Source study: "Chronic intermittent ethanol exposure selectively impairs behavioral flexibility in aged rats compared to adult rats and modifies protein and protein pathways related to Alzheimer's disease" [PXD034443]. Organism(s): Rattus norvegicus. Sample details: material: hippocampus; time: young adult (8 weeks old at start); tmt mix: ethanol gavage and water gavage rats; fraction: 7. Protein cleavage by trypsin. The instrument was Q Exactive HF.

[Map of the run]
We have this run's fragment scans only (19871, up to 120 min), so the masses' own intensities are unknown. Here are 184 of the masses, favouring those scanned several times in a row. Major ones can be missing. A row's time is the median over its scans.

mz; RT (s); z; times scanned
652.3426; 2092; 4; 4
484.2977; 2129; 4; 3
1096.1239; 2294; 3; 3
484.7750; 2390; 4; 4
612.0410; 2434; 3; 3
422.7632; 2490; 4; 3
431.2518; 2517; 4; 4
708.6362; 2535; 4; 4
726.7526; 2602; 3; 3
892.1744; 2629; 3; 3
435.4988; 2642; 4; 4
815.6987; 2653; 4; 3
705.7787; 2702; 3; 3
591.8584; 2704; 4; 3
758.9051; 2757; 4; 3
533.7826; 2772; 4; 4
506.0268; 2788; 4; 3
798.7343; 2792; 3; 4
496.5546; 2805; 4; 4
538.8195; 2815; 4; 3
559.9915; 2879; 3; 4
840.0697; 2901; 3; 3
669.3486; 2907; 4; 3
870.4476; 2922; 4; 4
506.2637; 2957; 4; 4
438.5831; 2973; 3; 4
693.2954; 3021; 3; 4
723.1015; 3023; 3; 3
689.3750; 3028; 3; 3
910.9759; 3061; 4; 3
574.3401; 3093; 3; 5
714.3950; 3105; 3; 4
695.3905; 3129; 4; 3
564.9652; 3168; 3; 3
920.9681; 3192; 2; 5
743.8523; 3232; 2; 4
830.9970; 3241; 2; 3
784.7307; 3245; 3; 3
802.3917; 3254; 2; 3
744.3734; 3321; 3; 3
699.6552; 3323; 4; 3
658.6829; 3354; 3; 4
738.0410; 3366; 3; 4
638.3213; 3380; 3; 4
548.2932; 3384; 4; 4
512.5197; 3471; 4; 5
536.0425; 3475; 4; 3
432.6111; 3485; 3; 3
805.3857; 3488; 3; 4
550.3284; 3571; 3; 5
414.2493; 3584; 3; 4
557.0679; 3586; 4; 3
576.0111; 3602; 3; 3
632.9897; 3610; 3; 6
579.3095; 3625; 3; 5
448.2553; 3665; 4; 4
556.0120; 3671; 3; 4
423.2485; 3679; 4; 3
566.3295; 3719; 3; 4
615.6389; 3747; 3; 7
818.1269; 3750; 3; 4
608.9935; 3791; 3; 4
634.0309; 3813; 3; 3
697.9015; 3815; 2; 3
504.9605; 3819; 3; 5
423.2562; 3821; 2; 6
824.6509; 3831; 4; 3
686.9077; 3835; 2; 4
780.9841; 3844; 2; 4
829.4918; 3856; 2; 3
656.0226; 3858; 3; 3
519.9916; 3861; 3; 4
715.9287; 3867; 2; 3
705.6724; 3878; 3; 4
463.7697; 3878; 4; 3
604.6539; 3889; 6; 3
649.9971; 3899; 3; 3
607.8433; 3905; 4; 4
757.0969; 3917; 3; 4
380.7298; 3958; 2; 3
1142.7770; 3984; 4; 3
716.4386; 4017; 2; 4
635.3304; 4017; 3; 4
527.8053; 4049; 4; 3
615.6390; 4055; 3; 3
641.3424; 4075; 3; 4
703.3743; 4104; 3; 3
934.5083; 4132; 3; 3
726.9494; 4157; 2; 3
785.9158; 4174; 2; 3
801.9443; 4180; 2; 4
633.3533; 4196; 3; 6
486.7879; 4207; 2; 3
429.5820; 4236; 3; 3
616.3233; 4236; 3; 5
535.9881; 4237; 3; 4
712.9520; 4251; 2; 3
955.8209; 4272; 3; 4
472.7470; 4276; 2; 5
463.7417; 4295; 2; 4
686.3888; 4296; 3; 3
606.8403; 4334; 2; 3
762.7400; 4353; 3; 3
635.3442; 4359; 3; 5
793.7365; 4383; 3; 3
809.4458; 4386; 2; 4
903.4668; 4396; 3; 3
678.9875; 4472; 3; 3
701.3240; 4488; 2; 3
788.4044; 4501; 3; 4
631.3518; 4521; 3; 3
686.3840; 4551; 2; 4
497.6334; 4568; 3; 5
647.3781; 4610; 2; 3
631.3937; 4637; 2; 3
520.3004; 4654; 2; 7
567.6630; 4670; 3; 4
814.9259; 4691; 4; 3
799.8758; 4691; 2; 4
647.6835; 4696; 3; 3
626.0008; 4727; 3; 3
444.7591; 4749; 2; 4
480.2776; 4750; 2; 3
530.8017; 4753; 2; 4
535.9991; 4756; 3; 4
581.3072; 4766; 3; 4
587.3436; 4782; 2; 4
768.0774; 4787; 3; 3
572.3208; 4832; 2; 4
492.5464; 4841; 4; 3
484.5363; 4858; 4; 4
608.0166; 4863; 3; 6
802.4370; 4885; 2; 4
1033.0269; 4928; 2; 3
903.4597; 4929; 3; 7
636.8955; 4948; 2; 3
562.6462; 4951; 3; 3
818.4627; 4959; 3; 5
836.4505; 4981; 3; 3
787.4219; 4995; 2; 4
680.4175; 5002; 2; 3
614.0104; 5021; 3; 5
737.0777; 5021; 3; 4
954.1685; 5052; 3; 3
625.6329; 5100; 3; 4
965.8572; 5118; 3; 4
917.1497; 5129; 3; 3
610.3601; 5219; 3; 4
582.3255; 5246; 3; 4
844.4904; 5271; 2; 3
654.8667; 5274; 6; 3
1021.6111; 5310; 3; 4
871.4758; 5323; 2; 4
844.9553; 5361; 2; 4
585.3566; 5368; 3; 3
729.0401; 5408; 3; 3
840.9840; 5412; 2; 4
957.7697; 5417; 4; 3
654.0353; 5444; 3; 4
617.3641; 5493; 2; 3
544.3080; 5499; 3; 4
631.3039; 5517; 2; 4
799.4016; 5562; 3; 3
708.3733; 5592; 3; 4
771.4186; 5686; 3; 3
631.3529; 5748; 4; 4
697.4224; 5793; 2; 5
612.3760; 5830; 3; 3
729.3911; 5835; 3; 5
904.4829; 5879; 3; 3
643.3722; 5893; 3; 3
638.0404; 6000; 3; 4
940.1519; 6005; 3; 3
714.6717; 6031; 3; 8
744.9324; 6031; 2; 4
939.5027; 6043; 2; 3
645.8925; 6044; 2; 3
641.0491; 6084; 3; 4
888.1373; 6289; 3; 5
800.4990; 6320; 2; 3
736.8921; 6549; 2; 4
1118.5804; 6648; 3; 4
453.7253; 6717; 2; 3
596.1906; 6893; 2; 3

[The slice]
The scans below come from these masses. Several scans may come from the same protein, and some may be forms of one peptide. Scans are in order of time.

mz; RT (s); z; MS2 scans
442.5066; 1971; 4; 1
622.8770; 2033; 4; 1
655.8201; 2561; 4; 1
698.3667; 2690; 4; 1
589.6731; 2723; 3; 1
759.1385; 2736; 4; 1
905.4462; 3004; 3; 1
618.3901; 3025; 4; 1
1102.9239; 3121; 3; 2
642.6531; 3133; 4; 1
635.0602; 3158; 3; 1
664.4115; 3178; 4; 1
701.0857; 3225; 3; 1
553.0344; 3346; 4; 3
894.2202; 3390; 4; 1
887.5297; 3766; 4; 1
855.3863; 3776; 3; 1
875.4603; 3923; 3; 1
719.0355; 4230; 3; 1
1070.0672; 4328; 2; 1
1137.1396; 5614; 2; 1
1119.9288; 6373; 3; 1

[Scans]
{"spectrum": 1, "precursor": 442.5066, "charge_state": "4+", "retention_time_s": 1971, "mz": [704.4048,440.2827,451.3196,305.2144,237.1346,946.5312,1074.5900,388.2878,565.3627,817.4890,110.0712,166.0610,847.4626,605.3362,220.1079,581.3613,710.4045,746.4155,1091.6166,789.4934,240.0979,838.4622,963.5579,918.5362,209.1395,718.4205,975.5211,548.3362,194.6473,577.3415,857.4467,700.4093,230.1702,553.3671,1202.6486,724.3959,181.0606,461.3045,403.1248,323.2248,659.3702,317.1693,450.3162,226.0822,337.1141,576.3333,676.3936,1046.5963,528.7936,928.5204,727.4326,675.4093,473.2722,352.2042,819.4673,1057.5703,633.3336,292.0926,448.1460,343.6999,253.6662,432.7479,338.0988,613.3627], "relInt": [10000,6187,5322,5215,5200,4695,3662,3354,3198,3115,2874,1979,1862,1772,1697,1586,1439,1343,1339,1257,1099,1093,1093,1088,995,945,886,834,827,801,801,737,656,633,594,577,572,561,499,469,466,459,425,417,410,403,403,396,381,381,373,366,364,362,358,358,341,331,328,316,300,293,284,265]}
Peptide candidates:
1) [TMTpro]-VHYLEQQNK[TMTpro] [almost certain]
Labelled peaks: y1+ = 451.3196; y2+ = 565.3627; b3+ = 704.4048; b4+ = 817.4890; b5+ = 946.5312; b6+ = 1074.5900; b7+ = 1202.6486; y2-NH3+ = 548.3362; y3-H2O+ = 675.4093; y3-NH3+ = 676.3936; b3-H2O++ = 343.6999; b5-H2O+ = 928.5204; b6-NH3+ = 1057.5703; b6-H2O++ = 528.7936; a4+ = 789.4934; a5+ = 918.5362; a6+ = 1046.5963; Imm-H = 110.0712; cleaved tag = 305.2144

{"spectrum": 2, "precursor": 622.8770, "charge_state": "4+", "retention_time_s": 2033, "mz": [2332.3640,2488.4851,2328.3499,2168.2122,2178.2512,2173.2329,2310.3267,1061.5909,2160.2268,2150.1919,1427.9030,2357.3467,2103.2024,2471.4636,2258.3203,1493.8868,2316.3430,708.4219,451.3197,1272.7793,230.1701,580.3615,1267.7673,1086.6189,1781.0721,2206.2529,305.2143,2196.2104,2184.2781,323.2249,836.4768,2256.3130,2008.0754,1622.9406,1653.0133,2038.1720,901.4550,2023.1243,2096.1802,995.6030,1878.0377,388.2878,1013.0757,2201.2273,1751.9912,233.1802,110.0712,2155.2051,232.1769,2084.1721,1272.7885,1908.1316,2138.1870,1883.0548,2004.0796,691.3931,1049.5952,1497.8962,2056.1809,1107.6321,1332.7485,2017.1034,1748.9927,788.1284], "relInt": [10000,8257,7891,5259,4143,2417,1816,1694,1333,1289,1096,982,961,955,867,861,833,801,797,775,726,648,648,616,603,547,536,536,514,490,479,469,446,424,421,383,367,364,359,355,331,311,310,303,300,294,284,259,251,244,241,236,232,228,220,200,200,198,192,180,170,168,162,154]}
Peptide candidates:
1) [TMTpro]-K[TMTpro]EEK[TMTpro]PQQQEK[TMTpro] [highly likely]
Labelled peaks: y1+ = 451.3197; y2+ = 580.3615; y3+ = 708.4219; y4+ = 836.4768; y6+ = 1061.5909; y7+ = 1493.8868; y8+ = 1622.9406; y9+ = 1751.9912; b3+ = 995.6030; b4+ = 1427.9030; b6+ = 1653.0133; b7+ = 1781.0721; b9+ = 2038.1720; y3-NH3+ = 691.3931; precursor+ = 2488.4851; cleaved tag = 305.2143

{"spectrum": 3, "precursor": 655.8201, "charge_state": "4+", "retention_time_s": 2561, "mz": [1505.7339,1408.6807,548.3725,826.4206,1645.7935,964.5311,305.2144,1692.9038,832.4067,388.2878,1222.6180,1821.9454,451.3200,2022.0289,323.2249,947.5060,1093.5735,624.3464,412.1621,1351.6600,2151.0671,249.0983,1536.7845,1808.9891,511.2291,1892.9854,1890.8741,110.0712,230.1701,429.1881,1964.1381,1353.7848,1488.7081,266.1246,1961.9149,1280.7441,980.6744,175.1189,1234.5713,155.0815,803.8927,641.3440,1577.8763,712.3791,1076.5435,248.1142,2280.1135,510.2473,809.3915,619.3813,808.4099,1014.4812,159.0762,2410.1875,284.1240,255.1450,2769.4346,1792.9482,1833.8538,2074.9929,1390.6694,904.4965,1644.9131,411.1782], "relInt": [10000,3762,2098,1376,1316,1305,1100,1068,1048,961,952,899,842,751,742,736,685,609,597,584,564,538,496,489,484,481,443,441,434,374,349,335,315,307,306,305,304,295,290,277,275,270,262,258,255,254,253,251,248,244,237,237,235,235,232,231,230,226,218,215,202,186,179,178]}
Peptide candidates:
1) QHYVLAGGMGTPGEEEPSRPSPAPR [almost certain]
Labelled peaks: y1+ = 175.1189; y6+ = 624.3464; y9+ = 964.5311; y10+ = 1093.5735; y11+ = 1222.6180; y12+ = 1351.6600; y13+ = 1408.6807; y14+ = 1505.7339; y15++ = 803.8927; y16++ = 832.4067; b2+ = 266.1246; b3+ = 429.1881; b5+ = 641.3440; b6+ = 712.3791; b8+ = 826.4206; b10+ = 1014.4812; y2-NH3+ = 255.1450; y9-NH3+ = 947.5060; y10-NH3+ = 1076.5435; y13-H2O+ = 1390.6694; y14-NH3+ = 1488.7081; y16-H2O+ = 1645.7935; y18-H2O+ = 1833.8538; y19-H2O+ = 1890.8741; y20-H2O+ = 1961.9149; y21-H2O+ = 2074.9929; b2-H2O+ = 248.1142; b2-NH3+ = 249.0983; b3-H2O+ = 411.1782; b3-NH3+ = 412.1621; b4-H2O+ = 510.2473; b4-NH3+ = 511.2291; b8-H2O+ = 808.4099; b8-NH3+ = 809.3915; PG internal = 155.0815; GT internal = 159.0762; PGE internal = 284.1240; Imm-H = 110.0712

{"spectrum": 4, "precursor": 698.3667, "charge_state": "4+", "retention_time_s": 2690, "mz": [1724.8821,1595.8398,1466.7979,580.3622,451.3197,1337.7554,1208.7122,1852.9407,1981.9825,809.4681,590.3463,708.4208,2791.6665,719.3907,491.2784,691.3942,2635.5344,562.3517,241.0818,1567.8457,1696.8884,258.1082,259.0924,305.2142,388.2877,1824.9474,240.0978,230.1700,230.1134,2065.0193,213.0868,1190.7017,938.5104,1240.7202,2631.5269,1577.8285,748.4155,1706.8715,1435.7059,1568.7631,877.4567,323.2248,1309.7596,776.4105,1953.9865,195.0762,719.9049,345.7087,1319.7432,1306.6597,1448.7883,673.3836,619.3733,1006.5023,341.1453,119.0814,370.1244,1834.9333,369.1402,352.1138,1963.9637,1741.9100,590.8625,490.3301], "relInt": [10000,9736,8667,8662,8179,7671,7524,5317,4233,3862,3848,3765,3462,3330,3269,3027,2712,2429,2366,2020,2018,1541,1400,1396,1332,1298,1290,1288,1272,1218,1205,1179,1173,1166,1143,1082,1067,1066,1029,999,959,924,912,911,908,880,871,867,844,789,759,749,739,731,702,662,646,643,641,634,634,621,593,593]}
Peptide candidates:
1) [TMTpro]-GEVEGK[TMTpro]EEEEQETQEK[TMTpro] [almost certain]
Labelled peaks: y1+ = 451.3197; y2+ = 580.3622; y3+ = 708.4208; y4+ = 809.4681; y5+ = 938.5104; b2+ = 491.2784; b3+ = 590.3463; b4+ = 719.3907; b5+ = 776.4105; b6+ = 1208.7122; b7+ = 1337.7554; b8+ = 1466.7979; b9+ = 1595.8398; b10+ = 1724.8821; b11+ = 1852.9407; b12+ = 1981.9825; y3-NH3+ = 691.3942; y3-H2O++ = 345.7087; b6-H2O+ = 1190.7017; b7-H2O+ = 1319.7432; b8-H2O+ = 1448.7883; b9-H2O+ = 1577.8285; b10-H2O+ = 1706.8715; b11-H2O+ = 1834.9333; b12-H2O+ = 1963.9637; b13-H2O+ = 2065.0193; a3+ = 562.3517; a5+ = 748.4155; a7+ = 1309.7596; a9+ = 1567.8457; a10+ = 1696.8884; a11+ = 1824.9474; a12+ = 1953.9865; TQ internal = 230.1134; EQ-H2O internal = 240.0978; EE-H2O internal = 241.0818; EQ internal = 258.1082; EE internal = 259.0924; GK[TMTpro] internal = 490.3301; EGK[TMTpro] internal = 619.3733; cleaved tag = 305.2142

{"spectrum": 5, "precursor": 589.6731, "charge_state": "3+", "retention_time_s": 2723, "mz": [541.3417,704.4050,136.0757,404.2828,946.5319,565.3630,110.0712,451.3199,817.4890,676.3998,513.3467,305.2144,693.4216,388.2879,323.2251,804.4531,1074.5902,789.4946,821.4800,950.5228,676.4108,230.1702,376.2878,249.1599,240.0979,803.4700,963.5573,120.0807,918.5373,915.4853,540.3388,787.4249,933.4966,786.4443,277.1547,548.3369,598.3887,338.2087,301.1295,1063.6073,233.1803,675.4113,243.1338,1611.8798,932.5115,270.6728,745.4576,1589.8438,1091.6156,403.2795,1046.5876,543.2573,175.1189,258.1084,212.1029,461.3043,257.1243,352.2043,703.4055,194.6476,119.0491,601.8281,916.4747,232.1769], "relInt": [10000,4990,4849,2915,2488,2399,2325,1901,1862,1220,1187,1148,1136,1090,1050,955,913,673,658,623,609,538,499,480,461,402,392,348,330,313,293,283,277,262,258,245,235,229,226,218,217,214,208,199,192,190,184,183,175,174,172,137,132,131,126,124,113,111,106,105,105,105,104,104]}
The same neutral mass as scan 1, at another charge, but 13 min later. Shared peaks include scan 1's b3+, b4+, b5+, b6+, y1+ and y2+.
Peptide candidates:
1) [TMTpro]-VHYLEQQNK[TMTpro] [almost certain]
Labelled peaks: y1+ = 451.3199; y2+ = 565.3630; y3+ = 693.4216; y4+ = 821.4800; y5+ = 950.5228; y6+ = 1063.6073; b1+ = 404.2828; b2+ = 541.3417; b3+ = 704.4050; b4+ = 817.4890; b5+ = 946.5319; b6+ = 1074.5902; b7++ = 601.8281; y2-NH3+ = 548.3369; y3-H2O+ = 675.4113; y3-NH3+ = 676.3998; y4-H2O+ = 803.4700; y4-NH3+ = 804.4531; y5-H2O+ = 932.5115; y5-NH3+ = 933.4966; y6-NH3+ = 1046.5876; a1+ = 376.2878; a2+ = 513.3467; a3+ = 676.4108; a4+ = 789.4946; a5+ = 918.5373; EQ-H2O internal = 240.0979; LE internal = 243.1338; YL-CO internal = 249.1599; QQ internal = 257.1243; EQ internal = 258.1084; YL internal = 277.1547; HY internal = 301.1295; HYLE internal = 543.2573; Imm-H = 110.0712; Imm-Y = 136.0757; cleaved tag = 305.2144

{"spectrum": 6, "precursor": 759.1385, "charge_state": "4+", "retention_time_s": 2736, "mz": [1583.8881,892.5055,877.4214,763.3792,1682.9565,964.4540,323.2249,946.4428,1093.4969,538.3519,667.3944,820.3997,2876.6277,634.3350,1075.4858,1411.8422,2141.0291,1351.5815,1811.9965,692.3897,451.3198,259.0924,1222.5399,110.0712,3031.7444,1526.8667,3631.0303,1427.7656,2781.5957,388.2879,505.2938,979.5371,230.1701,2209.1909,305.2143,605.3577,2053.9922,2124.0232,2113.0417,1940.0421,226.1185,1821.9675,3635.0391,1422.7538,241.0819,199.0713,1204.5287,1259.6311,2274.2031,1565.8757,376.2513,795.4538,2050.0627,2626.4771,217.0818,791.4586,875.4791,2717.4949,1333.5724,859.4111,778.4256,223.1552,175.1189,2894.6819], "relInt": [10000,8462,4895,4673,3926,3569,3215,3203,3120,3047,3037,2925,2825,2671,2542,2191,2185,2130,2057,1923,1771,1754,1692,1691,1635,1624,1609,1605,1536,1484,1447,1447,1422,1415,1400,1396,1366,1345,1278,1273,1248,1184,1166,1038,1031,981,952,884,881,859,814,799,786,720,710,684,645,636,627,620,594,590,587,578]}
Peptide candidates:
1) [TMTpro]-AEEEGGSEEEVGDK[TMTpro]SPQESK[TMTpro] [almost certain]
Labelled peaks: y1+ = 451.3198; y2+ = 538.3519; y3+ = 667.3944; y4+ = 795.4538; y5+ = 892.5055; y6+ = 979.5371; y7+ = 1411.8422; y8+ = 1526.8667; y9+ = 1583.8881; y10+ = 1682.9565; y11+ = 1811.9965; b1+ = 376.2513; b2+ = 505.2938; b3+ = 634.3350; b4+ = 763.3792; b5+ = 820.3997; b6+ = 877.4214; b7+ = 964.4540; b8+ = 1093.4969; b9+ = 1222.5399; b10+ = 1351.5815; y4-NH3+ = 778.4256; y5-NH3+ = 875.4791; y9-H2O+ = 1565.8757; b6-H2O+ = 859.4111; b7-H2O+ = 946.4428; b8-H2O+ = 1075.4858; b9-H2O+ = 1204.5287; b10-H2O+ = 1333.5724; b15-H2O+ = 2124.0232; SE-H2O internal = 199.0713; SE internal = 217.0818; PQ internal = 226.1185; EE-H2O internal = 241.0819; EE internal = 259.0924; GDK[TMTpro] internal = 605.3577; GDK[TMTpro]S internal = 692.3897; cleaved tag = 305.2143

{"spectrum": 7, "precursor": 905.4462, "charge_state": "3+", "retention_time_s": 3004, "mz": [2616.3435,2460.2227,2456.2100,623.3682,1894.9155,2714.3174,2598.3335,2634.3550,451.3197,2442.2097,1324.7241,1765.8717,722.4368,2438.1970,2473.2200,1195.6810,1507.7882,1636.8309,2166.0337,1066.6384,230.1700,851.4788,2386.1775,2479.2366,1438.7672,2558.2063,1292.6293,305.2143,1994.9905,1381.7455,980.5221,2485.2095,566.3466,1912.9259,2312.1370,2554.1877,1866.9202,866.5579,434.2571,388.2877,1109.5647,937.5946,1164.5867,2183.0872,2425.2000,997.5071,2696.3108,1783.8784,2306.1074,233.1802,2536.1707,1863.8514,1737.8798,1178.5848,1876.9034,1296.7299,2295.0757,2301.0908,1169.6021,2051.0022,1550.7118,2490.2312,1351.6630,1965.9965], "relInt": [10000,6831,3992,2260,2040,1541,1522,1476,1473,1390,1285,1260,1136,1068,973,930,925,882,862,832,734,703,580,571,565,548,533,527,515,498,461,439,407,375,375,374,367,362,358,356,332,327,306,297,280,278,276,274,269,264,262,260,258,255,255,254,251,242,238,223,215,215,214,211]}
Peptide candidates:
1) [TMTpro]-EK[TMTpro]AEEEGGS[Phospho]EEEVGDK[TMTpro] [almost certain]
Labelled peaks: y1+ = 451.3197; y2+ = 566.3466; y3+ = 623.3682; y4+ = 722.4368; y5+ = 851.4788; y6+ = 980.5221; y7+ = 1109.5647; b1+ = 434.2571; b2+ = 866.5579; b3+ = 937.5946; b4+ = 1066.6384; b5+ = 1195.6810; b6+ = 1324.7241; b7+ = 1381.7455; b8+ = 1438.7672; b11+ = 1863.8514; y8-H3PO4+ = 1178.5848; y10-H3PO4+ = 1292.6293; y12-H3PO4+ = 1550.7118; y15-H3PO4+ = 2183.0872; b9-H3PO4+ = 1507.7882; b10-H3PO4+ = 1636.8309; b11-H3PO4+ = 1765.8717; b12-H3PO4+ = 1894.9155; b14-H3PO4+ = 2051.0022; b15-H3PO4+ = 2166.0337; a6+ = 1296.7299; precursor+ = 2714.3174; cleaved tag = 305.2143

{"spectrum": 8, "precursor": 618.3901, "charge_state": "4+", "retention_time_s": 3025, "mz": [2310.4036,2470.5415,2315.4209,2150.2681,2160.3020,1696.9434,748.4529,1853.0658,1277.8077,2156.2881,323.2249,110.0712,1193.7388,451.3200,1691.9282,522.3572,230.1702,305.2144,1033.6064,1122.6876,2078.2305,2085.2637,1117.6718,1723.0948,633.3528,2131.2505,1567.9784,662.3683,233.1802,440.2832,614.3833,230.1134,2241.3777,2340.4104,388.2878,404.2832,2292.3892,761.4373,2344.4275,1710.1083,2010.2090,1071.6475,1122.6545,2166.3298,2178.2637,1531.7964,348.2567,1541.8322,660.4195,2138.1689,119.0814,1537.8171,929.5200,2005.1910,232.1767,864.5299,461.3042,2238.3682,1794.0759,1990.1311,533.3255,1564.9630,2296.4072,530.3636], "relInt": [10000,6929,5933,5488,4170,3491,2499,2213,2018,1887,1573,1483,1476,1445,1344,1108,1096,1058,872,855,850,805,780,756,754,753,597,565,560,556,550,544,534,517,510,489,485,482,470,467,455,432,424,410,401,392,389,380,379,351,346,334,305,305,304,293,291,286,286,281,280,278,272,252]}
Peptide candidates:
1) [TMTpro]-VEEVK[TMTpro]PK[TMTpro]PEAK[TMTpro] [almost certain]
Labelled peaks: y1+ = 451.3200; y2+ = 522.3572; y4+ = 748.4529; y6+ = 1277.8077; y7+ = 1710.1083; b1+ = 404.2832; b2+ = 533.3255; b3+ = 662.3683; b4+ = 761.4373; b5+ = 1193.7388; b7+ = 1723.0948; precursor+ = 2470.5415; cleaved tag = 305.2144

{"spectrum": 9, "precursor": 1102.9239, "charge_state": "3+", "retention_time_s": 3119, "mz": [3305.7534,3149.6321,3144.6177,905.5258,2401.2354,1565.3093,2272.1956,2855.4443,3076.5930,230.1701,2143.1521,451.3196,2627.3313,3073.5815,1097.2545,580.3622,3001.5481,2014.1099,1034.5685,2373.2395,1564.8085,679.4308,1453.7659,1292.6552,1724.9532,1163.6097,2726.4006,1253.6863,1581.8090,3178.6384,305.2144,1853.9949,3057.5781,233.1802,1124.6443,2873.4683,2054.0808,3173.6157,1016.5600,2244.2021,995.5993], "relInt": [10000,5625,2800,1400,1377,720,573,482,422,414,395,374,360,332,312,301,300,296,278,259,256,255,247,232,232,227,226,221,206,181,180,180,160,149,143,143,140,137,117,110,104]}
Peptide candidates:
1) [TMTpro]-EEK[TMTpro]EEAEEK[TMTpro]EEEPEVEK[TMTpro] [almost certain]
Labelled peaks: y1+ = 451.3196; y2+ = 580.3622; y3+ = 679.4308; y5+ = 905.5258; y6+ = 1034.5685; y7+ = 1163.6097; y8+ = 1292.6552; y9+ = 1724.9532; y10+ = 1853.9949; y12+ = 2054.0808; b3+ = 995.5993; b4+ = 1124.6443; b5+ = 1253.6863; b7+ = 1453.7659; y6-H2O+ = 1016.5600; b8-H2O+ = 1564.8085; precursor-NH3+++ = 1097.2545; cleaved tag = 305.2144

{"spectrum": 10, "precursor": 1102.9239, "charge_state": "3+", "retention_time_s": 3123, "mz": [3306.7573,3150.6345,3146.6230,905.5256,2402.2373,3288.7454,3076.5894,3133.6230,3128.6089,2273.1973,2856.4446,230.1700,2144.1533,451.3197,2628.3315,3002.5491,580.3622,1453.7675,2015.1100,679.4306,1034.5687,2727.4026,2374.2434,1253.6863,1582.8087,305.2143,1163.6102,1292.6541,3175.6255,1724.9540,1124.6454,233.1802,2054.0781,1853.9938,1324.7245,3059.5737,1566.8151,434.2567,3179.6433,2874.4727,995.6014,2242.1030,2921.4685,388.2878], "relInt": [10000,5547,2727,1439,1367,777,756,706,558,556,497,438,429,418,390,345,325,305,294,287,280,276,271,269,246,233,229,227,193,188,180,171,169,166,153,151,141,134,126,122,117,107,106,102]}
The same precursor as scan 9 and at about the same time. Shared peaks include that scan's y3+, y5+, y6+, y7+, y8+, y9+, y10+ and y12+.
Peptide candidates:
1) [TMTpro]-EEK[TMTpro]EEAEEK[TMTpro]EEEPEVEK[TMTpro] [almost certain]
Labelled peaks: y1+ = 451.3197; y2+ = 580.3622; y3+ = 679.4306; y5+ = 905.5256; y6+ = 1034.5687; y7+ = 1163.6102; y8+ = 1292.6541; y9+ = 1724.9540; y10+ = 1853.9938; y12+ = 2054.0781; b1+ = 434.2567; b3+ = 995.6014; b4+ = 1124.6454; b5+ = 1253.6863; b6+ = 1324.7245; b7+ = 1453.7675; b8+ = 1582.8087; b9+ = 2015.1100; b10+ = 2144.1533; b11+ = 2273.1973; b12+ = 2402.2373; b14+ = 2628.3315; b15+ = 2727.4026; b16+ = 2856.4446; a12+ = 2374.2434; precursor+ = 3306.7573; cleaved tag = 305.2143

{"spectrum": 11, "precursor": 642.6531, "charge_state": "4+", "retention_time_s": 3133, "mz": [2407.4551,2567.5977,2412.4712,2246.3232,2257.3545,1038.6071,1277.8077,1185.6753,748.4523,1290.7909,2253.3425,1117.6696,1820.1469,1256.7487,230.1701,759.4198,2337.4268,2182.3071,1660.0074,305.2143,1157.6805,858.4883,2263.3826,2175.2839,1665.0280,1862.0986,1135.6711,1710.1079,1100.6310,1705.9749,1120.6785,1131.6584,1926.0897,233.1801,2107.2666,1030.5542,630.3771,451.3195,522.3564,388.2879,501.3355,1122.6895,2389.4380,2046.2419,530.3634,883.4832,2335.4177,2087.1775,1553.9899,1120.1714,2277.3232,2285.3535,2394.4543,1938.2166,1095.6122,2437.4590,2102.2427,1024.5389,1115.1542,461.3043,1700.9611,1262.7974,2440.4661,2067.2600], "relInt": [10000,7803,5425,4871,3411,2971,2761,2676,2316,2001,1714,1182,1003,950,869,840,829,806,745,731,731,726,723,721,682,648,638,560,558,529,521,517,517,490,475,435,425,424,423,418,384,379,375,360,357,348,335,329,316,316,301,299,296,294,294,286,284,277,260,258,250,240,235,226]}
Compared with scan 8, this peptide measures about 97.05 Da heavier. The peaks in common include scan 8's y1+, y2+, y4+, y6+ and y7+. Moved by the same mass: scan 8's b1+ to 501.3355 (b2+ here), b2+ to 630.3771 (b3+ here), b3+ to 759.4198 (b4+ here), b4+ to 858.4883 (b5+ here), b5+ to 1290.7909 (b6+ here).
Peptide candidates:
1) [TMTpro]-PVEEVK[TMTpro]PK[TMTpro]PEAK[TMTpro] [almost certain]
Labelled peaks: y1+ = 451.3195; y2+ = 522.3564; y4+ = 748.4523; y6+ = 1277.8077; y7+ = 1710.1079; y9+ = 1938.2166; y10+ = 2067.2600; b2+ = 501.3355; b3+ = 630.3771; b4+ = 759.4198; b5+ = 858.4883; b6+ = 1290.7909; b8+ = 1820.1469; b10+ = 2046.2419; a6+ = 1262.7974; precursor+ = 2567.5977; cleaved tag = 305.2143

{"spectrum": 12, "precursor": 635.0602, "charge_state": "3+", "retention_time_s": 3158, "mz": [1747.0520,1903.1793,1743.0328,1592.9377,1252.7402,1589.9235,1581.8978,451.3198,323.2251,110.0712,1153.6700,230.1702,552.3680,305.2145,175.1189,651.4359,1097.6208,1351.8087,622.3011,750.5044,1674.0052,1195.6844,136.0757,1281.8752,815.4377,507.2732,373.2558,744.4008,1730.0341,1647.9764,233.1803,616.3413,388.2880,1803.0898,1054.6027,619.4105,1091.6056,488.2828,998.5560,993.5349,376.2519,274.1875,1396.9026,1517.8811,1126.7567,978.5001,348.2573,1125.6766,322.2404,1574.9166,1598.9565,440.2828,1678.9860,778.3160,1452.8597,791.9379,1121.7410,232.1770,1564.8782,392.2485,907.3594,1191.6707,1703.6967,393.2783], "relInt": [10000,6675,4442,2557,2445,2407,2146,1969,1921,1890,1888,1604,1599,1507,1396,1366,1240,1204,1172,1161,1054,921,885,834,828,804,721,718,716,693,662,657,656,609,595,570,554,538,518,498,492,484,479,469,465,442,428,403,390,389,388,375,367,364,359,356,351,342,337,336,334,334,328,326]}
Peptide candidates:
1) [TMTpro]-SDDK[TMTpro]VVVTK[TMTpro] [almost certain]
Labelled peaks: y1+ = 451.3198; y2+ = 552.3680; y3+ = 651.4359; y4+ = 750.5044; y6+ = 1281.8752; y7+ = 1396.9026; b1+ = 392.2485; b2+ = 507.2732; b3+ = 622.3011; b4+ = 1054.6027; b5+ = 1153.6700; b6+ = 1252.7402; b7+ = 1351.8087; b8+ = 1452.8597; a5+ = 1125.6766; precursor+ = 1903.1793; cleaved tag = 305.2145

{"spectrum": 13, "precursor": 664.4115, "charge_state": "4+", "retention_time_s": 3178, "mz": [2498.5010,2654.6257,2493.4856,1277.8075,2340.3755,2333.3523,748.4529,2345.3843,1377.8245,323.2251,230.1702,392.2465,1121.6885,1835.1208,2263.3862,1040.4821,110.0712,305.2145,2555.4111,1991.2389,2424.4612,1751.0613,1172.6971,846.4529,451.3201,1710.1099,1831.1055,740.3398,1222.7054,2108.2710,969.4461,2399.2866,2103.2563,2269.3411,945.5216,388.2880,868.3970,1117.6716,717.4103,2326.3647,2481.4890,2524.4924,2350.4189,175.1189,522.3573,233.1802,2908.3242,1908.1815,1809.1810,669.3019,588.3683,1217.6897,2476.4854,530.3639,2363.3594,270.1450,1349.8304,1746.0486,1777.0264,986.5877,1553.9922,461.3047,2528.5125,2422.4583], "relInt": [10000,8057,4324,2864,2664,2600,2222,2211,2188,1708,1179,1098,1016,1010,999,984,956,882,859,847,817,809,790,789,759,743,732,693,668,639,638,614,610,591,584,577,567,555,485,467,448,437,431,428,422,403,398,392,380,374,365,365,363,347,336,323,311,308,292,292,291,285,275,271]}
Compared with scan 11, this peptide measures about 87.03 Da heavier. The peaks in common include that scan's y1+, y2+, y4+, y6+ and y7+. Shifted by that mass: that scan's b2+ to 588.3683 (b3+ here), b3+ to 717.4103 (b4+ here), b4+ to 846.4529 (b5+ here), b5+ to 945.5216 (b6+ here), b6+ to 1377.8245 (b7+ here).
Peptide candidates:
1) [TMTpro]-SPVEEVK[TMTpro]PK[TMTpro]PEAK[TMTpro] [almost certain]
Labelled peaks: y1+ = 451.3201; y2+ = 522.3573; y4+ = 748.4529; y6+ = 1277.8075; y7+ = 1710.1099; y8+ = 1809.1810; y12+ = 2263.3862; b1+ = 392.2465; b3+ = 588.3683; b4+ = 717.4103; b5+ = 846.4529; b6+ = 945.5216; b7+ = 1377.8245; a2+ = 461.3047; a7+ = 1349.8304; precursor+ = 2654.6257; PVEEVK[TMTpro] internal = 986.5877; cleaved tag = 305.2145

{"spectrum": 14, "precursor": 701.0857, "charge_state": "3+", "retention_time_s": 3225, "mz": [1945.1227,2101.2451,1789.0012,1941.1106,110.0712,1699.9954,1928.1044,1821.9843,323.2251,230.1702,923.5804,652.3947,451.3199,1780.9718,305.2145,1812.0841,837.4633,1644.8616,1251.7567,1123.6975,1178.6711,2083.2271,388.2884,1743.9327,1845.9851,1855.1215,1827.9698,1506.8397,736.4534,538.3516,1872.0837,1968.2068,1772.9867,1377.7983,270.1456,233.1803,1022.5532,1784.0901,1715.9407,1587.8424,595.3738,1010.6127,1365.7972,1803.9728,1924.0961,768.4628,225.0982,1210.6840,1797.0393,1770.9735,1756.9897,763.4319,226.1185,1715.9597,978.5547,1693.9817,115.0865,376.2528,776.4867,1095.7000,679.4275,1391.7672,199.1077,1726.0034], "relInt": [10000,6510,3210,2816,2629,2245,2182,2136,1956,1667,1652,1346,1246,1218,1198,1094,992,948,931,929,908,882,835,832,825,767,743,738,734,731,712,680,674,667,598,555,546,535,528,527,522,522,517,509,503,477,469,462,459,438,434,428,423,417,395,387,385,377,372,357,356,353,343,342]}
Peptide candidates:
1) [TMTpro]-AK[TMTpro]DSLQNGK[TMTpro]LD [highly likely]
Labelled peaks: y3+ = 679.4275; y4+ = 736.4534; y6+ = 978.5547; y8+ = 1178.6711; y10+ = 1726.0034; b1+ = 376.2528; b3+ = 923.5804; b4+ = 1010.6127; b5+ = 1123.6975; b6+ = 1251.7567; b7+ = 1365.7972; b9+ = 1855.1215; b10+ = 1968.2068; a5+ = 1095.7000; precursor+ = 2101.2451; cleaved tag = 305.2145

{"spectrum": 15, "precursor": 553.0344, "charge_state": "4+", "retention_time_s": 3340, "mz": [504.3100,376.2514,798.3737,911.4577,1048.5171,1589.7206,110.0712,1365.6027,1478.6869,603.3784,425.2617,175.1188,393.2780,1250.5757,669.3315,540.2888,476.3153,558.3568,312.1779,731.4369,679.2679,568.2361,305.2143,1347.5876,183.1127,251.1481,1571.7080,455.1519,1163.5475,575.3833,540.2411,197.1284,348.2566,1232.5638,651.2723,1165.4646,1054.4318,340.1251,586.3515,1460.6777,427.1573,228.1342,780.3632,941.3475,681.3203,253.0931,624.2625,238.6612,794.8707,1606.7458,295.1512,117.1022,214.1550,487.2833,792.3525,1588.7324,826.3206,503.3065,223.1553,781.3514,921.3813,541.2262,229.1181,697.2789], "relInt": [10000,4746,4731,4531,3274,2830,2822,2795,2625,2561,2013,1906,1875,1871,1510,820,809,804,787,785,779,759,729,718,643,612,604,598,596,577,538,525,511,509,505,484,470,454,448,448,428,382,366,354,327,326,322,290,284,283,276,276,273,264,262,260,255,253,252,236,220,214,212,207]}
Peptide candidates:
1) [TMTpro]-AQVQLDSDHLEEDIHR [almost certain]
Labelled peaks: y1+ = 175.1188; y2+ = 312.1779; y3+ = 425.2617; y4+ = 540.2888; y5+ = 669.3315; y6+ = 798.3737; y7+ = 911.4577; y8+ = 1048.5171; y9+ = 1163.5475; y10+ = 1250.5757; y11+ = 1365.6027; y12+ = 1478.6869; y13+ = 1606.7458; b1+ = 376.2514; b2+ = 504.3100; b3+ = 603.3784; b4+ = 731.4369; y2-NH3+ = 295.1512; y6-H2O+ = 780.3632; y6-NH3+ = 781.3514; y10-H2O+ = 1232.5638; y11-H2O+ = 1347.5876; y12-H2O+ = 1460.6777; y13-H2O+ = 1588.7324; y13-NH3+ = 1589.7206; y13-H2O++ = 794.8707; b2-NH3+ = 487.2833; b3-NH3+ = 586.3515; a1+ = 348.2566; a2+ = 476.3153; a3+ = 575.3833; HL-CO internal = 223.1553; QV internal = 228.1342; LD internal = 229.1181; HL internal = 251.1481; DH internal = 253.0931; SDH internal = 340.1251; DSDH internal = 455.1519; Imm-H = 110.0712; cleaved tag = 305.2143

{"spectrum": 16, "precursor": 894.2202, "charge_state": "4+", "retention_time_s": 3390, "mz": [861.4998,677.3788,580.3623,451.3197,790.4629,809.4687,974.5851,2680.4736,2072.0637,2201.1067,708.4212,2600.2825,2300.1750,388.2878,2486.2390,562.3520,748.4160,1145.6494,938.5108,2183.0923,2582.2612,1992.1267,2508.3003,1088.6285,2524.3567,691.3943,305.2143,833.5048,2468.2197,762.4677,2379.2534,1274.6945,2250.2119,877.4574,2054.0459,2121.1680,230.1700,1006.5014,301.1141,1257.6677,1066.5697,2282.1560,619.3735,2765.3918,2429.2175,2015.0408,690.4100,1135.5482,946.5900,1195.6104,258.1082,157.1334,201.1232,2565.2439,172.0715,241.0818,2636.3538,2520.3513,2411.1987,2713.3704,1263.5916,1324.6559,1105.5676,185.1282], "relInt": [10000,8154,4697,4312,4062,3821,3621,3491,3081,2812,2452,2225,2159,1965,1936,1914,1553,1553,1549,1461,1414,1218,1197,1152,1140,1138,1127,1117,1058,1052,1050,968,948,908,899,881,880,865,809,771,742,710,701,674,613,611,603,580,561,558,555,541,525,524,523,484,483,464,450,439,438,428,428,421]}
Relative to scan 4, this peptide measures about 783.41 Da heavier. Shared peaks include scan 4's y1+, y2+, y3+, y4+ and y5+. Moved by the same mass: that scan's b2+ to 1274.6945 (b9+ here), b6+ to 1992.1267 (b13+ here), b7+ to 2121.1680 (b14+ here), b8+ to 2250.2119 (b15+ here), b9+ to 2379.2534 (b16+ here).
Peptide candidates:
1) K[TMTpro]EDIAINGEVEGK[TMTpro]EEEEQETQEK[TMTpro] [almost certain]
Labelled peaks: y1+ = 451.3197; y2+ = 580.3623; y3+ = 708.4212; y4+ = 809.4687; y5+ = 938.5108; y6+ = 1066.5697; y7+ = 1195.6104; y8+ = 1324.6559; y11+ = 2015.0408; y12+ = 2072.0637; y13+ = 2201.1067; y14+ = 2300.1750; y15+ = 2429.2175; y16+ = 2486.2390; y17+ = 2600.2825; y18+ = 2713.3704; b2+ = 562.3520; b3+ = 677.3788; b4+ = 790.4629; b5+ = 861.4998; b6+ = 974.5851; b7+ = 1088.6285; b8+ = 1145.6494; b9+ = 1274.6945; b13+ = 1992.1267; b14+ = 2121.1680; b15+ = 2250.2119; b16+ = 2379.2534; b17+ = 2508.3003; b18+ = 2636.3538; b19+ = 2765.3918; y3-H2O+ = 690.4100; y3-NH3+ = 691.3943; y12-H2O+ = 2054.0459; y13-H2O+ = 2183.0923; y14-H2O+ = 2282.1560; y15-H2O+ = 2411.1987; y16-H2O+ = 2468.2197; y17-H2O+ = 2582.2612; b9-NH3+ = 1257.6677; a4+ = 762.4677; a5+ = 833.5048; a6+ = 946.5900; IA-CO internal = 157.1334; NG internal = 172.0715; IA internal = 185.1282; EQ internal = 258.1082; NGE internal = 301.1141; EGK[TMTpro] internal = 619.3735; EGK[TMTpro]E internal = 748.4160; cleaved tag = 305.2143

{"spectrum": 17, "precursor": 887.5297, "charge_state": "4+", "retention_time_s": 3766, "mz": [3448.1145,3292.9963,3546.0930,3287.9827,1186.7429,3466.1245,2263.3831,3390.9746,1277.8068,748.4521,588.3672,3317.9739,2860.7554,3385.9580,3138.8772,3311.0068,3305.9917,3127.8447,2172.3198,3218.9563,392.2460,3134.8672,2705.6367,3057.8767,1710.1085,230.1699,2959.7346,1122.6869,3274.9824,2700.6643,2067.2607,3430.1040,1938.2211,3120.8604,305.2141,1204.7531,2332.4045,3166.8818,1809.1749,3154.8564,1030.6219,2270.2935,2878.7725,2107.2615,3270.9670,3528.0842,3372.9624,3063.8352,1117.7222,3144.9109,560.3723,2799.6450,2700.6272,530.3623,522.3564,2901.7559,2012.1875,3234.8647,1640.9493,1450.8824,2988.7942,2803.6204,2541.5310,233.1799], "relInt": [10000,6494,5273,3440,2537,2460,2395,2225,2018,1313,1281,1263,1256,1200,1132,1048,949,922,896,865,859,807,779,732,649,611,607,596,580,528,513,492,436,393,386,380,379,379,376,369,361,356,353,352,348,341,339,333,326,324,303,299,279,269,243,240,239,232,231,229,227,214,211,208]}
Compared with scan 13, this peptide measures about 892.47 Da heavier. Recurring here: that scan's b1+, b3+, y2+, y4+, y6+, y7+, y8+ and y12+. Moved by the same mass: scan 13's b7+ to 2270.2935 (b12+ here).
Peptide candidates:
1) [TMTpro]-SPVPK[TMTpro]S[Phospho]PVEEVK[TMTpro]PK[TMTpro]PEAK[TMTpro] [almost certain]
Labelled peaks: y2+ = 522.3564; y4+ = 748.4521; y6+ = 1277.8068; y7+ = 1710.1085; y8+ = 1809.1749; y9+ = 1938.2211; y10+ = 2067.2607; y12+ = 2263.3831; y15+ = 2959.7346; b1+ = 392.2460; b3+ = 588.3672; b5+ = 1117.7222; b12+ = 2270.2935; b14+ = 2799.6450; y13-H3PO4+ = 2332.4045; y17-H3PO4+ = 3057.8767; b6-H3PO4+ = 1186.7429; b10-H3PO4+ = 1640.9493; b12-H3PO4+ = 2172.3198; a3+ = 560.3723; cleaved tag = 305.2141

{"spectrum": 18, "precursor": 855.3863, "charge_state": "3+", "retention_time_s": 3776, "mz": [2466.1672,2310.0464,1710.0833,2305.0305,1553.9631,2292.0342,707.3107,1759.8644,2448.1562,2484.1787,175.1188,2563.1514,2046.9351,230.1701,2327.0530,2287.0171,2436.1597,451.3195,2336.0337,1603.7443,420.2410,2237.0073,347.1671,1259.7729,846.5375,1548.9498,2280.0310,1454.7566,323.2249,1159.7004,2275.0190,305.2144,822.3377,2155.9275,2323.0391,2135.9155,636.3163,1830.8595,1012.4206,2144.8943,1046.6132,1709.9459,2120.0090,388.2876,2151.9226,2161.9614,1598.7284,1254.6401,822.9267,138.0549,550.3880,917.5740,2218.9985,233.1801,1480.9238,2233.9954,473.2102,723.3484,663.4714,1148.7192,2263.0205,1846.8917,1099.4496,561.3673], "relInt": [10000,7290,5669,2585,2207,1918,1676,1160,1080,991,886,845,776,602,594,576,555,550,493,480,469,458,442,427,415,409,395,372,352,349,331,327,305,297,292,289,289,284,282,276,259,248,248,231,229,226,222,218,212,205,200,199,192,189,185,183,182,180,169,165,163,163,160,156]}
Peptide candidates:
1) [TMTpro]-DSESC[Carbamidomethyl]ESLK[TMTpro]DSFGS[Phospho]GDR [highly likely]
Labelled peaks: y1+ = 175.1188; y3+ = 347.1671; y16+ = 2144.8943; b1+ = 420.2410; b3+ = 636.3163; b4+ = 723.3484; b6+ = 1012.4206; b7+ = 1099.4496; b9++ = 822.9267; b10+ = 1759.8644; b11+ = 1846.8917; b15+ = 2275.0190; y5-H3PO4+ = 473.2102; y7-H3PO4+ = 707.3107; y8-H3PO4+ = 822.3377; y9-H3PO4+ = 1254.6401; y11-H3PO4+ = 1454.7566; y14-H3PO4+ = 1830.8595; y16-H3PO4+ = 2046.9351; b14-H3PO4+ = 2120.0090; cleaved tag = 305.2144

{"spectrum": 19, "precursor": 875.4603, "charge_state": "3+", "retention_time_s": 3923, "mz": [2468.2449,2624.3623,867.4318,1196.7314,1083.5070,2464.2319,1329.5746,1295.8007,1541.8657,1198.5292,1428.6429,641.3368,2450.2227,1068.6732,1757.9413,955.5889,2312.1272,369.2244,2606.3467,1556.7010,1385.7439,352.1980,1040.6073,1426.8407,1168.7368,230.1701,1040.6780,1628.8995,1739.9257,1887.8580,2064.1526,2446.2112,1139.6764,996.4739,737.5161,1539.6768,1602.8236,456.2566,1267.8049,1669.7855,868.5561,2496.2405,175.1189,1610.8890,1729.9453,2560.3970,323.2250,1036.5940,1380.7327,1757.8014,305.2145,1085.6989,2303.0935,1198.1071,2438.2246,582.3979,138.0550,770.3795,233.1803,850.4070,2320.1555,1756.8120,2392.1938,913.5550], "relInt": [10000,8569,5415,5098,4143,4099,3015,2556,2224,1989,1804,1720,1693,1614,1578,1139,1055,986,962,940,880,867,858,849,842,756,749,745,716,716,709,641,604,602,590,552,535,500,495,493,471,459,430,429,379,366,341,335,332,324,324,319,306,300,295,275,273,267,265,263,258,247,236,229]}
Peptide candidates:
1) [TMTpro]-K[TMTpro]MSLQVMDSEPEGQSPPR [almost certain]
Labelled peaks: y1+ = 175.1189; y3+ = 369.2244; y4+ = 456.2566; y6+ = 641.3368; y7+ = 770.3795; y8+ = 867.4318; y9+ = 996.4739; y10+ = 1083.5070; y11+ = 1198.5292; y12+ = 1329.5746; y13+ = 1428.6429; y14+ = 1556.7010; y15+ = 1669.7855; y16+ = 1756.8120; y17+ = 1887.8580; b1+ = 737.5161; b2+ = 868.5561; b3+ = 955.5889; b4+ = 1068.6732; b5+ = 1196.7314; b6+ = 1295.8007; b7+ = 1426.8407; b8+ = 1541.8657; b9+ = 1628.8995; b10+ = 1757.9413; y3-NH3+ = 352.1980; y8-NH3+ = 850.4070; y14-NH3+ = 1539.6768; b9-H2O+ = 1610.8890; b10-H2O+ = 1739.9257; a4+ = 1040.6780; a5+ = 1168.7368; a6+ = 1267.8049; a10+ = 1729.9453; precursor+ = 2624.3623; cleaved tag = 305.2145; y16+ isotope = 1757.8014

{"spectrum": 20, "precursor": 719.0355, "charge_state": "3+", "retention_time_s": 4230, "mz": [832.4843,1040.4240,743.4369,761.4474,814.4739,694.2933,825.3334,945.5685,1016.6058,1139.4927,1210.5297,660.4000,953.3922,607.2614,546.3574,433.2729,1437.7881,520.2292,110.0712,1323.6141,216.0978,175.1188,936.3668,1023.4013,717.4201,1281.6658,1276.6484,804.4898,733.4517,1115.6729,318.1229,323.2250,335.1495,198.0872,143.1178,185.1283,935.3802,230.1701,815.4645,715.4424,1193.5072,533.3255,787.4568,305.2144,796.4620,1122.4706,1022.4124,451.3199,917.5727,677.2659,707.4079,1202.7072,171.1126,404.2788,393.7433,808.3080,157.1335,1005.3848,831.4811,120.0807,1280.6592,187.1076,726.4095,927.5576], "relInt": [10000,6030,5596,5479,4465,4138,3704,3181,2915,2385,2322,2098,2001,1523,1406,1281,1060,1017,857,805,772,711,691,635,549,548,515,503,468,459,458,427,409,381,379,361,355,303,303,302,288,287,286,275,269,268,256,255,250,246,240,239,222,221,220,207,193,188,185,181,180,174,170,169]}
Peptide candidates:
1) [TMTpro]-QLNTAIAVSQMSSGQC[Carbamidomethyl]R [almost certain]
Labelled peaks: y1+ = 175.1188; y2+ = 335.1495; y4+ = 520.2292; y5+ = 607.2614; y6+ = 694.2933; y7+ = 825.3334; y8+ = 953.3922; y9+ = 1040.4240; y10+ = 1139.4927; y11+ = 1210.5297; y12+ = 1323.6141; b1+ = 433.2729; b2+ = 546.3574; b3+ = 660.4000; b4+ = 761.4474; b5+ = 832.4843; b6+ = 945.5685; b7+ = 1016.6058; b8+ = 1115.6729; b9+ = 1202.7072; y2-NH3+ = 318.1229; y6-NH3+ = 677.2659; y7-NH3+ = 808.3080; y8-H2O+ = 935.3802; y8-NH3+ = 936.3668; y9-H2O+ = 1022.4124; y9-NH3+ = 1023.4013; y10-NH3+ = 1122.4706; y11-NH3+ = 1193.5072; b4-H2O+ = 743.4369; b5-H2O+ = 814.4739; b5-NH3+ = 815.4645; b6-H2O+ = 927.5576; a4+ = 733.4517; a5+ = 804.4898; a6+ = 917.5727; AV-CO internal = 143.1178; AI-CO internal = 157.1335; AV internal = 171.1126; AI internal = 185.1283; VS internal = 187.1076; NT-H2O internal = 198.0872; NT internal = 216.0978; cleaved tag = 305.2144

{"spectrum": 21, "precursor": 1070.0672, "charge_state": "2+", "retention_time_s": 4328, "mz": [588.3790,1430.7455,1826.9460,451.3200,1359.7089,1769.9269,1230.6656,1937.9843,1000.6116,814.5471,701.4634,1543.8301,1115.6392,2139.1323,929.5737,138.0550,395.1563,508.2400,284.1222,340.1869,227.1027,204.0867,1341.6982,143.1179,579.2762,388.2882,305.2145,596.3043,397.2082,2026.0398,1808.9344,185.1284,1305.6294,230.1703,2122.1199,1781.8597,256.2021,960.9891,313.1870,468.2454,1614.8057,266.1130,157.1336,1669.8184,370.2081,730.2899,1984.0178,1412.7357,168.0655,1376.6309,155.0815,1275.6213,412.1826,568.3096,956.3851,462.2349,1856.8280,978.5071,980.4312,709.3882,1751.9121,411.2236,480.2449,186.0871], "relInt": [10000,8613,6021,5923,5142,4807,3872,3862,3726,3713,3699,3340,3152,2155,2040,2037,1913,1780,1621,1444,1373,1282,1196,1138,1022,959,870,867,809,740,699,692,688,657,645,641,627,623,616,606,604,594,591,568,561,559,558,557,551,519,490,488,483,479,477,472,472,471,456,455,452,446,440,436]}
Peptide candidates:
1) LAQGPELAEDDADLLHK[TMTpro] [almost certain]
Labelled peaks: y1+ = 451.3200; y2+ = 588.3790; y3+ = 701.4634; y4+ = 814.5471; y5+ = 929.5737; y6+ = 1000.6116; y7+ = 1115.6392; y8+ = 1230.6656; y9+ = 1359.7089; y10+ = 1430.7455; y11+ = 1543.8301; y13+ = 1769.9269; y14+ = 1826.9460; y16+ = 2026.0398; b2+ = 185.1284; b3+ = 313.1870; b4+ = 370.2081; b6+ = 596.3043; b7+ = 709.3882; y9-H2O+ = 1341.6982; y10-H2O+ = 1412.7357; y13-H2O+ = 1751.9121; y14-H2O+ = 1808.9344; y15-NH3+ = 1937.9843; b6-NH3+ = 579.2762; a2+ = 157.1336; a6+ = 568.3096; precursor+ = 2139.1323; GP internal = 155.0815; QG internal = 186.0871; PE internal = 227.1027; GPE-H2O internal = 266.1130; GPE internal = 284.1222; PEL internal = 340.1869; GPEL internal = 397.2082; PELA internal = 411.2236; QGPE internal = 412.1826; cleaved tag = 305.2145

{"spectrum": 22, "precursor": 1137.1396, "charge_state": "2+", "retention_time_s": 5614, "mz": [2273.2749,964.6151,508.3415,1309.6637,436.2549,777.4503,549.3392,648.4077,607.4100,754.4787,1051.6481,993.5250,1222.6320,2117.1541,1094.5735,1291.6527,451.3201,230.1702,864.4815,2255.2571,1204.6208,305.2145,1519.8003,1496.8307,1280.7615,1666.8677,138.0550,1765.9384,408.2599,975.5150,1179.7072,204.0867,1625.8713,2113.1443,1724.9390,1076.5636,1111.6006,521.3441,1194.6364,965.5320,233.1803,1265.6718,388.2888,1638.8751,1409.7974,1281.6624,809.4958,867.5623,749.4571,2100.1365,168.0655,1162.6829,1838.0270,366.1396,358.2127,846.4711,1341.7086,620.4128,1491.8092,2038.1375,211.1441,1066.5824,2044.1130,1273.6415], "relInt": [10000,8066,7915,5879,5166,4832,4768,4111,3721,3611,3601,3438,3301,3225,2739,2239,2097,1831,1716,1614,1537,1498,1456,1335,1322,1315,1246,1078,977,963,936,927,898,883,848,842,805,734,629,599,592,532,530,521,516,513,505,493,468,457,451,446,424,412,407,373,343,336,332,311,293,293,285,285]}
Peptide candidates:
1) [TMTpro]-MIVESETQSPLFVGK[TMTpro] [almost certain]
Labelled peaks: y1+ = 451.3201; y2+ = 508.3415; y3+ = 607.4100; y4+ = 754.4787; y5+ = 867.5623; y6+ = 964.6151; y7+ = 1051.6481; y8+ = 1179.7072; y9+ = 1280.7615; y10+ = 1409.7974; y11+ = 1496.8307; y12+ = 1625.8713; y13+ = 1724.9390; y14+ = 1838.0270; b1+ = 436.2549; b2+ = 549.3392; b3+ = 648.4077; b4+ = 777.4503; b5+ = 864.4815; b6+ = 993.5250; b7+ = 1094.5735; b8+ = 1222.6320; b9+ = 1309.6637; b11+ = 1519.8003; b12+ = 1666.8677; b13+ = 1765.9384; y8-NH3+ = 1162.6829; b5-H2O+ = 846.4711; b6-H2O+ = 975.5150; b7-H2O+ = 1076.5636; b8-H2O+ = 1204.6208; b9-H2O+ = 1291.6527; a1+ = 408.2599; a2+ = 521.3441; a3+ = 620.4128; a4+ = 749.4571; a6+ = 965.5320; a7+ = 1066.5824; a8+ = 1194.6364; a9+ = 1281.6624; a11+ = 1491.8092; a12+ = 1638.8751; precursor+ = 2273.2749; PL internal = 211.1441; PLF internal = 358.2127; cleaved tag = 305.2145

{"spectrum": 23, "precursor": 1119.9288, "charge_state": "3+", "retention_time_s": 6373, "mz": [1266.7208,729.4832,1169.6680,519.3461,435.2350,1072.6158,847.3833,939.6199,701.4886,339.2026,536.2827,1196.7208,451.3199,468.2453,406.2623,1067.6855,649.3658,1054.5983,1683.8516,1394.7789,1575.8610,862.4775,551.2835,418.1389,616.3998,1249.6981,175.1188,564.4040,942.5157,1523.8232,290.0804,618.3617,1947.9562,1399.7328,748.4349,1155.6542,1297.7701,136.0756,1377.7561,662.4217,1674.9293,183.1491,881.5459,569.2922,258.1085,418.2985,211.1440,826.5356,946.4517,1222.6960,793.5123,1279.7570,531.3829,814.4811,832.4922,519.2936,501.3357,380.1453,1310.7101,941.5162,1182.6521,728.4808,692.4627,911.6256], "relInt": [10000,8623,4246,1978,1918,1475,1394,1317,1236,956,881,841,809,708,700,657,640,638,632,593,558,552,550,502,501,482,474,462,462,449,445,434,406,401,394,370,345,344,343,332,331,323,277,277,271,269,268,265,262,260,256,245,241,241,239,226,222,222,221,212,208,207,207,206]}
Peptide candidates:
1) [TMTpro]-TLPIPLQETYDVC[Carbamidomethyl]EQPPPLNVLTPYR [almost certain]
Labelled peaks: y1+ = 175.1188; y3+ = 435.2350; y4+ = 536.2827; y5+ = 649.3658; y6+ = 748.4349; y7+ = 862.4775; y9+ = 1072.6158; y10+ = 1169.6680; y11+ = 1266.7208; y12+ = 1394.7789; y13+ = 1523.8232; y14+ = 1683.8516; b1+ = 406.2623; b2+ = 519.3461; b3+ = 616.3998; b4+ = 729.4832; b5+ = 826.5356; b6+ = 939.6199; b7+ = 1067.6855; b8+ = 1196.7208; b9+ = 1297.7701; b11+ = 1575.8610; b12+ = 1674.9293; y9-H2O+ = 1054.5983; y11-NH3+ = 1249.6981; y12-NH3+ = 1377.7561; b2-H2O+ = 501.3357; b9-H2O+ = 1279.7570; a4+ = 701.4886; a6+ = 911.6256; LP-CO internal = 183.1491; LP internal = 211.1440; QE internal = 258.1085; C[Carbamidomethyl]E internal = 290.0804; PLQ internal = 339.2026; TYD internal = 380.1453; C[Carbamidomethyl]EQ internal = 418.1389; PLQE internal = 468.2453; PPPLN internal = 519.2936; PLQET internal = 569.2922; PPPLNV internal = 618.3617; Imm-Y = 136.0756

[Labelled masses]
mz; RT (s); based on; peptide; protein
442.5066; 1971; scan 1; [TMTpro]-VHYLEQQNK[TMTpro]; Nefm
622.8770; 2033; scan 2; [TMTpro]-K[TMTpro]EEK[TMTpro]PQQQEK[TMTpro]; Nefm
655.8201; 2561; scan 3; QHYVLAGGMGTPGEEEPSRPSPAPR; Hip1r
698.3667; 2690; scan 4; [TMTpro]-GEVEGK[TMTpro]EEEEQETQEK[TMTpro]; Nefm
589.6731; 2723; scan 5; [TMTpro]-VHYLEQQNK[TMTpro]; Nefm
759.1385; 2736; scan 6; [TMTpro]-AEEEGGSEEEVGDK[TMTpro]SPQESK[TMTpro]; Nefm
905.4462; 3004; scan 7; [TMTpro]-EK[TMTpro]AEEEGGS[Phospho]EEEVGDK[TMTpro]; Nefm
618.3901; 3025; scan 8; [TMTpro]-VEEVK[TMTpro]PK[TMTpro]PEAK[TMTpro]; Nefm
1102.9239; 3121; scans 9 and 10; [TMTpro]-EEK[TMTpro]EEAEEK[TMTpro]EEEPEVEK[TMTpro]; Nefm
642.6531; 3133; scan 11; [TMTpro]-PVEEVK[TMTpro]PK[TMTpro]PEAK[TMTpro]; Nefm
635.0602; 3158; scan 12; [TMTpro]-SDDK[TMTpro]VVVTK[TMTpro]; Nefm
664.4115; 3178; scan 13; [TMTpro]-SPVEEVK[TMTpro]PK[TMTpro]PEAK[TMTpro]; Nefm
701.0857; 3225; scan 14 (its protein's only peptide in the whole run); [TMTpro]-AK[TMTpro]DSLQNGK[TMTpro]LD; Tlcd4 (rests on one peptide)
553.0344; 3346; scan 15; [TMTpro]-AQVQLDSDHLEEDIHR; Nefm
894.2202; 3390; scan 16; K[TMTpro]EDIAINGEVEGK[TMTpro]EEEEQETQEK[TMTpro]; Nefm
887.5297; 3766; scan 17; [TMTpro]-SPVPK[TMTpro]S[Phospho]PVEEVK[TMTpro]PK[TMTpro]PEAK[TMTpro]; Nefm
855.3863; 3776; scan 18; [TMTpro]-DSESC[Carbamidomethyl]ESLK[TMTpro]DSFGS[Phospho]GDR; Plppr4
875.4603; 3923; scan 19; [TMTpro]-K[TMTpro]MSLQVMDSEPEGQSPPR; Plppr4
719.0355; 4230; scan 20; [TMTpro]-QLNTAIAVSQMSSGQC[Carbamidomethyl]R; Hip1r
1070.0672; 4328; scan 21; LAQGPELAEDDADLLHK[TMTpro]; Wasf1
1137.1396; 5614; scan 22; [TMTpro]-MIVESETQSPLFVGK[TMTpro]; Serpina1
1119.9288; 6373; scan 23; [TMTpro]-TLPIPLQETYDVC[Carbamidomethyl]EQPPPLNVLTPYR; Wasf1

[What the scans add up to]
- Scans 1, 2, 4, 5, 6, 7, 8, 9, 10, 11, 12, 13, 15, 16 and 17: 13 peptides of Neurofilament medium polypeptide (Nefm, P12839). These scans cover residues 118-126, 168-183, 486-502, 604-621, 693-702, 705-749 and 778-786 of its 846 residues.
- Scans 3 and 20: 2 peptides of Huntingtin-interacting protein 1-related protein (Hip1r, Q99PW9). These scans cover residues 208-224 and 1018-1042 of its 1079 residues.
- Scans 18 and 19: 2 peptides of Phospholipid phosphatase-related protein type 4 (Plppr4, Q7TMB7). These scans cover residues 460-477 and 672-688 of its 766 residues.
- Scans 21 and 23: 2 peptides of Actin-binding protein WASF1 (Wasf1, Q5BJU7). These scans cover residues 116-141 and 207-223 of its 559 residues.